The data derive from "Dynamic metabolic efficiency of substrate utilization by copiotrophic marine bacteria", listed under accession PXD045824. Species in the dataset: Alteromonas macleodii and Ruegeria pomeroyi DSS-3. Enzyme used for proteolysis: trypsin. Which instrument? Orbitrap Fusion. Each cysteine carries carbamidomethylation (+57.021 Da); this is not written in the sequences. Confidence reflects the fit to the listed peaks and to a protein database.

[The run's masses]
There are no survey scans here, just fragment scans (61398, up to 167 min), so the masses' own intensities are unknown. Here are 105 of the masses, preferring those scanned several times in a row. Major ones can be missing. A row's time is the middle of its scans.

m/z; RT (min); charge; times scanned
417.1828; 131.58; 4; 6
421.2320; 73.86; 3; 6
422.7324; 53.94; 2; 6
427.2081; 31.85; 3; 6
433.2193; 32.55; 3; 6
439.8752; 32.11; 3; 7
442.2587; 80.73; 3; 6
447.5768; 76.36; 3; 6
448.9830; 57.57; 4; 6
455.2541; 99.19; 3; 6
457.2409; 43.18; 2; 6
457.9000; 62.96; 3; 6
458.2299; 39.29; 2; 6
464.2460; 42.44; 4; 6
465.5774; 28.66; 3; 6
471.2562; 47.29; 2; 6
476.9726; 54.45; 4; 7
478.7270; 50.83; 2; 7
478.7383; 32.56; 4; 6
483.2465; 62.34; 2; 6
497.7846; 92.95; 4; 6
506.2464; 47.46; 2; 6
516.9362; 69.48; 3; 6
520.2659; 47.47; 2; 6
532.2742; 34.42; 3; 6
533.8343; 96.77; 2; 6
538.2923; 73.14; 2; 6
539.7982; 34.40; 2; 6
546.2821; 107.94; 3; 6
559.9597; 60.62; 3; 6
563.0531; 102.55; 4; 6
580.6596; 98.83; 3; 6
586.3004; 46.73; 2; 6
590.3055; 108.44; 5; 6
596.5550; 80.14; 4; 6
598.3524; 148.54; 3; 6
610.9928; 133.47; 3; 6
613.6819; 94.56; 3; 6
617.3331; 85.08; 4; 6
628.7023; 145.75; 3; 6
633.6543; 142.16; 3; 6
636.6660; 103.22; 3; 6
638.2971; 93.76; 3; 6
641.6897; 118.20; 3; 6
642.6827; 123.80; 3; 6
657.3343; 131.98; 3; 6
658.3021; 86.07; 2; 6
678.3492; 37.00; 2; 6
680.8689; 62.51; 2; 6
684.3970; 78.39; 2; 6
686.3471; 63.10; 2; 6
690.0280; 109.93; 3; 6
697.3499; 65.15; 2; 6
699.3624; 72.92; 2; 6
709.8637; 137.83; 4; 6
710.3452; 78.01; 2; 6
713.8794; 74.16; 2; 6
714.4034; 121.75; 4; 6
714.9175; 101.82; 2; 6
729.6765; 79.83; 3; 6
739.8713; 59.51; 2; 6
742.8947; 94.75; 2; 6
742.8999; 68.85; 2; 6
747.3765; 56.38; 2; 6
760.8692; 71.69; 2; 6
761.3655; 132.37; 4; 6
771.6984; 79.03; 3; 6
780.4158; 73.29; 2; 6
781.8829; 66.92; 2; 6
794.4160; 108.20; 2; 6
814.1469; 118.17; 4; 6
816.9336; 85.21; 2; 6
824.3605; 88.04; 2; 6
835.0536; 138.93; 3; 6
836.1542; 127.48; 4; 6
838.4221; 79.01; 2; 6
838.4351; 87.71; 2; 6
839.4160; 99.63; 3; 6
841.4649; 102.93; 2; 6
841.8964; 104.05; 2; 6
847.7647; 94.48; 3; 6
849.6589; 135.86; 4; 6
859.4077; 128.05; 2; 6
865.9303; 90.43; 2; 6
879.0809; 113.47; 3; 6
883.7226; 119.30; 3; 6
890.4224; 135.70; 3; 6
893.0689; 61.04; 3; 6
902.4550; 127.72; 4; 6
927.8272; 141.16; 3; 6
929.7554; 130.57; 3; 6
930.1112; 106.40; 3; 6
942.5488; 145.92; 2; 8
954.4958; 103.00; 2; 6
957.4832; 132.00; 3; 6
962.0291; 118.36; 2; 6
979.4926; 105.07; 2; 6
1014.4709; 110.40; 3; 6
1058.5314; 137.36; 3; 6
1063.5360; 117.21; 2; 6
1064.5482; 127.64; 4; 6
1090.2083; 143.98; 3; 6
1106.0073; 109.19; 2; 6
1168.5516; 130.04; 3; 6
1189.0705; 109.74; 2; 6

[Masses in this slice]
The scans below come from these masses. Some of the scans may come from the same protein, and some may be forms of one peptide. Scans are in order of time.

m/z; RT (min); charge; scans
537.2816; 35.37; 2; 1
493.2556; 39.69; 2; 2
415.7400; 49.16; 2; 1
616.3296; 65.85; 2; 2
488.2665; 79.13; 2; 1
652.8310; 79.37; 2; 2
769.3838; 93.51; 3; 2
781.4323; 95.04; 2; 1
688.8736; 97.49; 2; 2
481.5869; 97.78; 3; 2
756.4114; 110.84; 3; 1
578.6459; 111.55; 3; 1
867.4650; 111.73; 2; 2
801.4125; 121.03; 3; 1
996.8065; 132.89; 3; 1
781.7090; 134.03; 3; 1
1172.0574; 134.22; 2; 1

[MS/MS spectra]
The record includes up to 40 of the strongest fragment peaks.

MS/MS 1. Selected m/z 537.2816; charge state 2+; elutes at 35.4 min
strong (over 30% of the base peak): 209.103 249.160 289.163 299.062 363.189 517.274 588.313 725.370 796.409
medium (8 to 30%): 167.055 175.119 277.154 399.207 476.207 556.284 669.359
What each peak is:
y1 +R: 175.119
y2 +N: 289.163
y4 +VE: 517.274
y5 +A: 588.313
y6 +H: 725.370
y6(2+): 363.189
y7 +A: 796.409
b2 +IY: 277.154
b5 +AHA: 556.284
a2: 249.160
AH internal: 209.103
Peptide candidates:
1. IYAHAVENR at M+1, probability 0.99

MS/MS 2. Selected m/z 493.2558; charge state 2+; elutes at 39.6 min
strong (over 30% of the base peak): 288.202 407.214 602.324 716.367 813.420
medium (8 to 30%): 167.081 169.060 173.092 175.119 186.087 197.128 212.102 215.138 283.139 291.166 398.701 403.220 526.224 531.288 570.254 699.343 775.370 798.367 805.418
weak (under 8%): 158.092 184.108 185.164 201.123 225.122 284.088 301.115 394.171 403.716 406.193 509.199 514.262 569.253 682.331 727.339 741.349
What each peak is:
y1 +R: 175.119
y2 +I: 288.202
y4 +QD: 531.288
y5 +A: 602.324
y6 +N: 716.367
y7 +P: 813.420
y7(2+): 407.214
b2 +TA: 173.092
y1-NH3: 158.092
y4-NH3: 514.262
y6-NH3: 699.343
y7-NH3(2+): 398.701
PN-CO internal: 184.108
PN internal: 212.102
APN internal: 283.139
PNAQD internal: 526.224
Peptide candidates:
1. TAPNAQDIR, probability 0.99
Probably mixed in: GQDLYDSGK, charge 2, m/z 491.73; its peaks: b2 186.087, y3 291.166, b3 301.115, y4 406.193, y5 569.253

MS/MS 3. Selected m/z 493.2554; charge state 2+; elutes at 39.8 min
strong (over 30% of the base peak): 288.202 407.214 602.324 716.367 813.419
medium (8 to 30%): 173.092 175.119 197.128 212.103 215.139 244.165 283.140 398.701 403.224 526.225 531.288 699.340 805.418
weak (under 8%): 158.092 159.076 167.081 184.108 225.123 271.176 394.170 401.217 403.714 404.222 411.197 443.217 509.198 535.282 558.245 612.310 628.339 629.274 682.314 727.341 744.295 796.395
Same precursor as scan 2 and at about the same time. Recurring here: that scan's b2, y1, y2, y4, y5, y6, y7 and y7(2+).
What each peak is:
y1 +R: 175.119
y2 +I: 288.202
y3 +D: 403.224
y4 +Q: 531.288
y5 +A: 602.324
y6 +N: 716.367
y7 +P: 813.419
y7(2+): 407.214
b2 +TA: 173.092
y1-NH3: 158.092
y2-NH3: 271.176
y6-NH3: 699.340
y7-NH3: 796.395
y7-NH3(2+): 398.701
PN-CO internal: 184.108
PN internal: 212.103
APN internal: 283.140
PNAQ internal: 411.197
PNAQD internal: 526.225
Peptide candidates:
1. TAPNAQDIR, probability 0.99

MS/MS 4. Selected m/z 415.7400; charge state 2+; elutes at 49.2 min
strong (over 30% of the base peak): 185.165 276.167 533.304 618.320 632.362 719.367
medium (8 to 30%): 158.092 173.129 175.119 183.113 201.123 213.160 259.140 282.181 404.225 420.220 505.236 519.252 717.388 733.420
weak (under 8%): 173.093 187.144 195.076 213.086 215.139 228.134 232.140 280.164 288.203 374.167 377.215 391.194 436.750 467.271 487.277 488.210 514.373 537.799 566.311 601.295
What each peak is:
y1 +R: 175.119
y2 +T: 276.167
y3 +D: 391.194
y4 +N: 505.236
y5 +L: 618.320
y6 +V: 717.388
b2 +LV: 213.160
y1-NH3: 158.092
y2-NH3: 259.140
y3-NH3: 374.167
y4-NH3: 488.210
y5-NH3: 601.295
a2: 185.165
LN internal: 228.134
Peptide candidates:
1. LVLNDTR, probability 0.95

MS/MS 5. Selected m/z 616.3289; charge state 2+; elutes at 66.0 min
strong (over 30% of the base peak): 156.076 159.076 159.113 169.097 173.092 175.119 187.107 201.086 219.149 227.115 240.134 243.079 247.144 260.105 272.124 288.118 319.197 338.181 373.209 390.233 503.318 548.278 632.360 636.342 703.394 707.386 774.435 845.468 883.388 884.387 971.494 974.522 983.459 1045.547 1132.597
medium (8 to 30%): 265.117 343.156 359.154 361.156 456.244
What each peak is:
y3 +ATK: 319.197
y4 +A: 390.233
y5 +I: 503.318
y6 +E: 632.360
y7 +A: 703.394
y8 +A: 774.435
y9 +A: 845.468
y10 +E: 974.522
y11 +A: 1045.547
y12 +S: 1132.597
b2 +VS: 187.107
y4-NH3: 373.209
b2-H2O: 169.097
b3-H2O: 240.134
a2: 159.113
SA internal: 159.076
AT internal: 173.092
AE internal: 201.086
AEA internal: 272.124
SAE internal: 288.118
SAEA internal: 359.154
Peptide candidates:
1. VSAEAAAEIAATK, probability 0.99

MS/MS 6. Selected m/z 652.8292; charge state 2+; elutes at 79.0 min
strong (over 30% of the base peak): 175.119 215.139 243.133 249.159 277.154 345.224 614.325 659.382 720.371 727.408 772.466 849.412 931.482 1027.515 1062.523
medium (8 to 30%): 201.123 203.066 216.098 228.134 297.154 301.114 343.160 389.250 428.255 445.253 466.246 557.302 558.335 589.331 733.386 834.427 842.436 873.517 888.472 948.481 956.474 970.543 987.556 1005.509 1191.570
What each peak is:
y1 +R: 175.119
y3 +TI: 389.250
y5 +AE: 589.331
y6 +M: 720.371
y7 +E: 849.412
y8 +V: 948.481
y9 +G: 1005.509
y10 +G: 1062.523
y11 +E: 1191.570
b2 +LE: 243.133
a2: 215.139
EGGV internal: 343.160
Peptide candidates:
1. LEGGVEMAETIR, probability 0.99
Probably mixed in: YLANDLGPDGIR, charge 2, m/z 652.33; its peaks: b2 277.154, y3 345.224, y5 557.302, y6 614.325, y7 727.408, y8 842.436, y9 956.474, y10 1027.515

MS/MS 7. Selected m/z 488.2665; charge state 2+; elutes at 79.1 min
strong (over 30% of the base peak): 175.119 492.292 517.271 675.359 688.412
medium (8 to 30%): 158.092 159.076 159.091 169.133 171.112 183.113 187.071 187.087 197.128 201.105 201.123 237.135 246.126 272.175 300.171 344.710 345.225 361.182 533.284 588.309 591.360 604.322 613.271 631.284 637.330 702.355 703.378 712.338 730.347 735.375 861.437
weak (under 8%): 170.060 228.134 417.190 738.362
What each peak is:
y1 +R: 175.119
y3 +GL: 345.225
y4 +F: 492.292
y5 +V: 591.360
y6 +P: 688.412
y6(2+): 344.710
b2 +GE: 187.071
y1-NH3: 158.092
a2: 159.076
Peptide candidates:
1. GETPVFGLR, probability 0.98
Probably mixed in: IWAAVQMR, charge 2, m/z 487.77; its peaks: b2 300.171, y4 533.284, y5 604.322, y6 675.359, y7 861.437

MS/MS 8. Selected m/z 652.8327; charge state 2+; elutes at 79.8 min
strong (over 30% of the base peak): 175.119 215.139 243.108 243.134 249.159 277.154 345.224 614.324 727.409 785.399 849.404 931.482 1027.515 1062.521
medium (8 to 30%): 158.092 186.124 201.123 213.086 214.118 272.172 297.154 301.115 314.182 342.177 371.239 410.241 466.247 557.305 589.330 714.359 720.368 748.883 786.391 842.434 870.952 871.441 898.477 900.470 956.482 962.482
Same precursor as scan 6. The peaks in common include scan 6's b2, y1, y5, y6, y7 and y10.
What each peak is:
y1 +R: 175.119
y5: 589.330
y6 +M: 720.368
y7 +E: 849.404
y10 +GGV: 1062.521
b2 +LE: 243.134
y1-NH3: 158.092
y3-H2O: 371.239
a2: 215.139
GGV internal: 214.118
Peptide candidates:
1. LEGGVEMAETIR, probability 0.90
Probably mixed in: YLANDLGPDGIR, charge 2, m/z 652.33; its peaks: b2 277.154, y3 345.224, y5 557.305, y6 614.324, y7 727.409, y8 842.434, y9 956.482, y10 1027.515

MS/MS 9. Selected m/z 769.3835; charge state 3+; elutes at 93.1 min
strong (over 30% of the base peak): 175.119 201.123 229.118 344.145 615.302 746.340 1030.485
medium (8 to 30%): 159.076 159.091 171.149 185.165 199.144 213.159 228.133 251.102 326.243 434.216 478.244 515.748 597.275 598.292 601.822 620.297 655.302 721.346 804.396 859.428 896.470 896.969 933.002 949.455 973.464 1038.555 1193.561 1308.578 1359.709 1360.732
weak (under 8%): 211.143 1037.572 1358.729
What each peak is: none made
Peptide candidates: no confident match
Some peaks fit a peptide that may have been co-isolated: DIDYGNLMHTAMR, charge 2, m/z 768.85; its peaks: y1 175.119, b2 229.118, b3 344.145, y4 478.244, y5 615.302, y6 746.340, y7 859.428, y8 973.464, y10 1193.561, y11 1308.578

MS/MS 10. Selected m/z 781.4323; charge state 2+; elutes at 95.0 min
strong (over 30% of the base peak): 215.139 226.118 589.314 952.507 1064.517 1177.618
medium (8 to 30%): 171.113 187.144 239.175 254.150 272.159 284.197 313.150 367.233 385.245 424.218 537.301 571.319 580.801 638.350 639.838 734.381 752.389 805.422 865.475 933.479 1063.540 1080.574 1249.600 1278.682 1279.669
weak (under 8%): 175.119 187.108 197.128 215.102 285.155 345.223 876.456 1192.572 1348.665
What each peak is:
y4: 424.218
y5 +L: 537.301
y6 +T: 638.350
y7 +N: 752.389
y8 +I: 865.475
y9 +S: 952.507
y10 +Q: 1080.574
y11 +P: 1177.618
y11(2+): 589.314
y12(2+) +T: 639.838
b2 +IG: 171.113
b3 +L: 284.197
b4 +T: 385.245
y7-H2O: 734.381
y10-NH3: 1063.540
y11-NH3(2+): 580.801
b4-H2O: 367.233
LT-CO internal: 187.144
LT-H2O internal: 197.128
LT internal: 215.139
PQ internal: 226.118
GLT-H2O internal: 254.150
GLT internal: 272.159
PQS internal: 313.150
Peptide candidates:
1. IGLTPQSINTLGGYK, probability 0.99

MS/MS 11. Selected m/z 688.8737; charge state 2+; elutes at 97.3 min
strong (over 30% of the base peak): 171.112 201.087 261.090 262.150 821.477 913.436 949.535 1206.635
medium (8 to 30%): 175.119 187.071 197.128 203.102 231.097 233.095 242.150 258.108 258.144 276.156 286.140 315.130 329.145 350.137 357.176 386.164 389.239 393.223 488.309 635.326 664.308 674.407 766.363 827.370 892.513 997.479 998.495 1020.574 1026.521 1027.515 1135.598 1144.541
What each peak is:
y2 +EK: 276.156
y3 +L: 389.239
y4 +V: 488.309
y6 +SV: 674.407
y7 +F: 821.477
y8 +A: 892.513
y9 +G: 949.535
y10 +A: 1020.574
y11 +D: 1135.598
y12 +A: 1206.635
b2 +AV: 171.112
b3 +A: 242.150
b4 +D: 357.176
y2-H2O: 258.144
AD internal: 187.071
ADA internal: 258.108
VAD internal: 286.140
ADAG internal: 315.130
Peptide candidates:
1. AVADAGAFSVVLEK, probability 0.99
Probably mixed in: TEFGIYMVGDSR, charge 2, m/z 687.82; its peaks: y1 175.119, b2 231.097, y2 262.150, y6 664.308, y7 827.370, y9 997.479, y10 1144.541

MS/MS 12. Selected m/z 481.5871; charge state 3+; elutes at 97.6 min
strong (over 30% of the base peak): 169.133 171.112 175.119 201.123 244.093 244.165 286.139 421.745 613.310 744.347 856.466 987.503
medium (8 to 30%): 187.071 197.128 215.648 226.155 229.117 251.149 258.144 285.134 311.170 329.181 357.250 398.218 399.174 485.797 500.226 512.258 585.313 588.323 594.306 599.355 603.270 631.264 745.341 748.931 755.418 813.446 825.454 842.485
What each peak is:
y2 +PK: 244.165
y3 +L: 357.250
y6 +NFH: 755.418
y7 +T: 856.466
y8 +M: 987.503
b2 +VA: 171.112
b3 +D: 286.139
y2-H2O: 226.155
a3: 258.144
ADG internal: 244.093
FHL internal: 398.218
NFH internal: 399.174
TNFH internal: 500.226
NFHL internal: 512.258
Peptide candidates:
1. VADGLMTNFHLPK, probability 0.99

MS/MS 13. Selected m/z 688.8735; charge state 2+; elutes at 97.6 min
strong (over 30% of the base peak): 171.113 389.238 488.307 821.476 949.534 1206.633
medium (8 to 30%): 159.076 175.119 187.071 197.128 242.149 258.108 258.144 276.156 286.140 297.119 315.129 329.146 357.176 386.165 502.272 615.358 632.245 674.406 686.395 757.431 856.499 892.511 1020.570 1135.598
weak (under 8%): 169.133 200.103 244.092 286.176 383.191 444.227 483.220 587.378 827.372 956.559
Same precursor as scan 11 and at about the same time. Shared peaks include scan 11's y4, y6, y7, y8, y9, y10, y11 and y12.
What each peak is:
y2 +EK: 276.156
y3 +L: 389.238
y4 +V: 488.307
y5 +V: 587.378
y6 +S: 674.406
y7 +F: 821.476
y8 +A: 892.511
y9 +G: 949.534
y10 +A: 1020.570
y11 +D: 1135.598
y12 +A: 1206.633
b2 +AV: 171.113
b3 +A: 242.149
b4 +D: 357.176
y2-H2O: 258.144
y10-NH3(2+): 502.272
AD-CO internal: 159.076
AD internal: 187.071
AGA internal: 200.103
DAG internal: 244.092
ADA internal: 258.108
VAD internal: 286.140
SVV internal: 286.176
ADAG internal: 315.129
Peptide candidates:
1. AVADAGAFSVVLEK, probability 0.99
Probably mixed in: QQSCQYQADVVAAIQQAR, charge 3, m/z 688.67; its peaks: y1 175.119, y5 615.358, b5 632.245, y6 686.395, y7 757.431, y8 856.499

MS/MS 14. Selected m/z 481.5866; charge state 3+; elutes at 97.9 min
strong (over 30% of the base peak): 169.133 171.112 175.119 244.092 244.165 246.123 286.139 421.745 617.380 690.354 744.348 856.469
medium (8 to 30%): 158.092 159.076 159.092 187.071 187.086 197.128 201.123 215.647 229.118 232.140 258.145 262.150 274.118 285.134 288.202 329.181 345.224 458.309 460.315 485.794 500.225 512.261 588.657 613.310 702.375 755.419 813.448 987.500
The same precursor as scan 12 and at about the same time. Shared peaks include that scan's b2, b3, y2, y6, y7 and y8.
What each peak is:
y2 +PK: 244.165
y6: 755.419
y7 +T: 856.469
y8 +M: 987.500
b2 +VA: 171.112
b3 +D: 286.139
a3: 258.145
ADG internal: 244.092
TNFH internal: 500.225
NFHL internal: 512.261
Peptide candidates:
1. VADGLMTNFHLPK, probability 0.99

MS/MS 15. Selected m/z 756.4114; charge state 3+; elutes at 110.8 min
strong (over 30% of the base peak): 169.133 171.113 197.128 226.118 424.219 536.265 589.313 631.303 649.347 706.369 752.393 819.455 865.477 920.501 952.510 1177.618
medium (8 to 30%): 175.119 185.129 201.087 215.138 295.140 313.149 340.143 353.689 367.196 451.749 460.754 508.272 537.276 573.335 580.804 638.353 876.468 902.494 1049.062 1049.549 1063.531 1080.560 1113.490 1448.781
Against scan 10, the neutral mass is about 705.36 Da heavier. Shared peaks include scan 10's y4, y6, y7, y8, y9, y10, y11 and y11(2+). Shifted by that mass: scan 10's b2 to 876.468 (b9 here).
What each peak is:
y3 +GYK: 367.196
y4 +G: 424.219
y6 +TL: 638.353
y7 +N: 752.393
y8 +I: 865.477
y9 +S: 952.510
y10 +Q: 1080.560
y11 +P: 1177.618
y11(2+): 589.313
y14 +GLT: 1448.781
y20(2+): 1049.062
b2 +GI: 171.113
b7: 706.369
b7(2+): 353.689
b8 +I: 819.455
b9 +G: 876.468
y10-NH3: 1063.531
y11-NH3(2+): 580.804
PV-CO internal: 169.133
PV internal: 197.128
LT internal: 215.138
PQ internal: 226.118
PQS-H2O internal: 295.140
PQS internal: 313.149
MAH internal: 340.143
PVMAH internal: 536.265
PVMAHI internal: 649.347
Peptide candidates:
1. GIPVMAHIGLTPQSINTLGGYK, probability 0.99

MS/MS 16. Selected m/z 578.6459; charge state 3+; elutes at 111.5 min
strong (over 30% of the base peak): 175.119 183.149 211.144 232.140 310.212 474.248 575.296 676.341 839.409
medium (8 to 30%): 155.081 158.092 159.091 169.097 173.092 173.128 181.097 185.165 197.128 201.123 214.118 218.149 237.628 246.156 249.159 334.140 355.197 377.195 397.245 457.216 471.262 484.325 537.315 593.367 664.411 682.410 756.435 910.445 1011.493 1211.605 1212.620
What each peak is:
y1 +R: 175.119
y2 +A: 246.156
y3 +M: 377.195
y4 +P: 474.248
y4(2+): 237.628
y5 +T: 575.296
y6 +T: 676.341
y7 +Y: 839.409
y8 +A: 910.445
y9 +T: 1011.493
y11 +SL: 1211.605
b3 +GGV: 214.118
y1-NH3: 158.092
y4-NH3: 457.216
TA-H2O internal: 155.081
TA internal: 173.092
SL-CO internal: 173.128
PL-CO internal: 183.149
VP internal: 197.128
SL internal: 201.123
PL internal: 211.144
VPL internal: 310.212
PLVS internal: 397.245
Peptide candidates:
1. GGVPLVSLTAYTTPMAR, probability 0.99

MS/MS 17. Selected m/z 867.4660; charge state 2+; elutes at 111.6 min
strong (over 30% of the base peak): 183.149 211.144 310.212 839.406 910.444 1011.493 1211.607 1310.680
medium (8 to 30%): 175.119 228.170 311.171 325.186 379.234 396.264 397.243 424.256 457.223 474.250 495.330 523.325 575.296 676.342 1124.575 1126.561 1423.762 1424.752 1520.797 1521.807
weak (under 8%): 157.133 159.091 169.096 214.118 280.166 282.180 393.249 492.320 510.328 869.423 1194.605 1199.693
The same neutral mass as scan 16, at another charge and at about the same time. Shared peaks include that scan's y1, y4, y5, y6, y7, y8, y9 and y11.
What each peak is:
y1 +R: 175.119
y4 +PMA: 474.250
y5 +T: 575.296
y6 +T: 676.342
y7 +Y: 839.406
y8 +A: 910.444
y9 +T: 1011.493
y10 +L: 1124.575
y11 +S: 1211.607
y12 +V: 1310.680
y13 +L: 1423.762
b3 +GGV: 214.118
b4 +P: 311.171
b5 +L: 424.256
b6 +V: 523.325
y4-NH3: 457.223
a6: 495.330
PL-CO internal: 183.149
PL internal: 211.144
VPL internal: 310.212
PLVS internal: 397.243
PLVSL internal: 510.328
Peptide candidates:
1. GGVPLVSLTAYTTPMAR, probability 0.99

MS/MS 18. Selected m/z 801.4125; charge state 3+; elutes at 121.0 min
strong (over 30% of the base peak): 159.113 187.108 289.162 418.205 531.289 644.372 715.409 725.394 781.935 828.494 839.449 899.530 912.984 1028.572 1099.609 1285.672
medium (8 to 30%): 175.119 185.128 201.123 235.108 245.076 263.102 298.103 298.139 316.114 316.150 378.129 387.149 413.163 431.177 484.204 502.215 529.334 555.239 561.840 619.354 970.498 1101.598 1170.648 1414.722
What each peak is:
y1 +R: 175.119
y10(2+): 561.840
y11(2+) +D: 619.354
y13(2+) +PD: 725.394
y14(2+) +L: 781.935
y15(2+) +D: 839.449
y16(2+) +F: 912.984
y17(2+) +D: 970.498
b2 +LS: 201.123
b3 +D: 316.150
b3-H2O: 298.139
DFD internal: 378.129
Peptide candidates:
1. LSDFDFDLPDDLIATRPAQPR, probability 0.90

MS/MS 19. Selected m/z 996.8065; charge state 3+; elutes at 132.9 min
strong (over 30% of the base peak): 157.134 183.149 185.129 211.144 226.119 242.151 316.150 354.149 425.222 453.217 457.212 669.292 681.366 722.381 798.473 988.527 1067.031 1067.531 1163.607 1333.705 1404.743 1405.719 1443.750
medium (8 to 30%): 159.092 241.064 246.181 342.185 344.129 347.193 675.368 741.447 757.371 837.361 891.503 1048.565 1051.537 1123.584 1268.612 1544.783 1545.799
What each peak is: none made
Peptide candidates: no peptide assigned
Some peaks fit a peptide that may have been co-isolated: DMPLMAGLDSYGPALLAEK, charge 2, m/z 996.49; its peaks: b3 344.129, y3 347.193, b4 457.212, y7 741.447, y8 798.473, y10 1048.565, y13 1333.705, y14 1404.743

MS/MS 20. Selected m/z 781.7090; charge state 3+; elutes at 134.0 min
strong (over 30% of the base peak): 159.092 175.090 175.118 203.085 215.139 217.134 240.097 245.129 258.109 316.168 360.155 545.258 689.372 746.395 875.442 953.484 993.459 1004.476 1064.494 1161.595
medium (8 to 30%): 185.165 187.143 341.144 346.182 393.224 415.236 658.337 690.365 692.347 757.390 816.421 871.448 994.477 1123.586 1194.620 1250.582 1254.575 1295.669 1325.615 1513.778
What each peak is:
y1 +R: 175.118
y3 +AF: 393.224
y6 +PAQ: 689.372
y7 +G: 746.395
y8 +E: 875.442
y9 +E: 1004.476
y11 +SY: 1254.575
y12 +A: 1325.615
b2 +AM: 203.085
b3 +L: 316.168
b4 +V: 415.236
b8: 871.448
a2: 175.090
PF-CO internal: 217.134
PF internal: 245.129
Peptide candidates:
1. AMLVIDMPFASYEEGPAQAFR, probability 0.99
Probably mixed in: EQTPFDLFATAGIHEVLEGNR, charge 3, m/z 782.05; its peaks: b2 258.109, y3 346.182, y7 816.421, y8 953.484, y10 1123.586, y11 1194.620, y12 1295.669, y14 1513.778

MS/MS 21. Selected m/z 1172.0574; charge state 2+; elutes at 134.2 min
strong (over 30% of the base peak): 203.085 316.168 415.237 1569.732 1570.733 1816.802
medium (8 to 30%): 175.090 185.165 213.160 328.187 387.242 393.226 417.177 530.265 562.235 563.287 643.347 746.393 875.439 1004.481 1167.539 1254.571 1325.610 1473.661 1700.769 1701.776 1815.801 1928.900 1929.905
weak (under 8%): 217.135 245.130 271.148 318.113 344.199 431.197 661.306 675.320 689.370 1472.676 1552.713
The same neutral mass as scan 20, at another charge and at about the same time. The peaks in common include that scan's b4, y3, y6, y7, y8, y9, y11 and y12.
What each peak is:
y3 +AFR: 393.226
y6 +PAQ: 689.370
y7 +G: 746.393
y8 +E: 875.439
y9 +E: 1004.481
y10 +Y: 1167.539
y11 +S: 1254.571
y12 +A: 1325.610
y13 +F: 1472.676
y14 +P: 1569.732
y15 +M: 1700.769
y16 +D: 1815.801
y17 +I: 1928.900
b2 +AM: 203.085
b3 +L: 316.168
b4 +V: 415.237
b6 +ID: 643.347
y14-NH3: 1552.713
a2: 175.090
a4: 387.242
LV-CO internal: 185.165
LV internal: 213.160
ML-CO internal: 217.135
ML internal: 245.130
VID internal: 328.187
MLV internal: 344.199
y14 M+1: 1570.733
y15 M+1: 1701.776
y16 M+1: 1816.802
y17 M+1: 1929.905
Peptide candidates:
1. AMLVIDMPFASYEEGPAQAFR, probability 0.99

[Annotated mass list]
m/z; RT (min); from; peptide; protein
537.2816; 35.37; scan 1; IYAHAVENR at M+1; queA
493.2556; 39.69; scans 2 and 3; TAPNAQDIR; panB
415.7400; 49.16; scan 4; LVLNDTR; queA
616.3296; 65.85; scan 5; VSAEAAAEIAATK; queA
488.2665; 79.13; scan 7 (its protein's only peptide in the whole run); GETPVFGLR; Sulphotransferase Stf0 domain-containing protein (Q5LMZ2) (rests on one peptide)
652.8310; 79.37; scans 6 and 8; LEGGVEMAETIR; panB
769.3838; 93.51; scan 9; unknown; -
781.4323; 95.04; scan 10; IGLTPQSINTLGGYK; panB
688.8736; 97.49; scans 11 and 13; AVADAGAFSVVLEK; panB
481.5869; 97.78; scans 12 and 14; VADGLMTNFHLPK; queA
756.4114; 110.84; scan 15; GIPVMAHIGLTPQSINTLGGYK; panB
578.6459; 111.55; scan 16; GGVPLVSLTAYTTPMAR; panB
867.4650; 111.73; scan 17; GGVPLVSLTAYTTPMAR; panB
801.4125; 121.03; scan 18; LSDFDFDLPDDLIATRPAQPR; queA
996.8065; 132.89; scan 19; unknown; -
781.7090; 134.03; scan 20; AMLVIDMPFASYEEGPAQAFR; panB
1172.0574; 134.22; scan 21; AMLVIDMPFASYEEGPAQAFR; panB

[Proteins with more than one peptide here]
- Scans 1, 4, 5, 12, 14 and 18: 5 peptides of S-adenosylmethionine:tRNA ribosyltransferase-isomerase (queA, Q5LRA3). These scans cover residues 3-23, 54-60, 238-250, 295-307 and 326-334 of its 349 residues.
- Scans 2, 3, 6, 8, 10, 11, 13, 15, 16, 17, 20 and 21: 7 peptides of 3-methyl-2-oxobutanoate hydroxymethyltransferase (panB, Q5LWP5). These scans cover residues 8-16, 20-36, 83-103, 119-130, 136-157 and 174-187 of its 279 residues.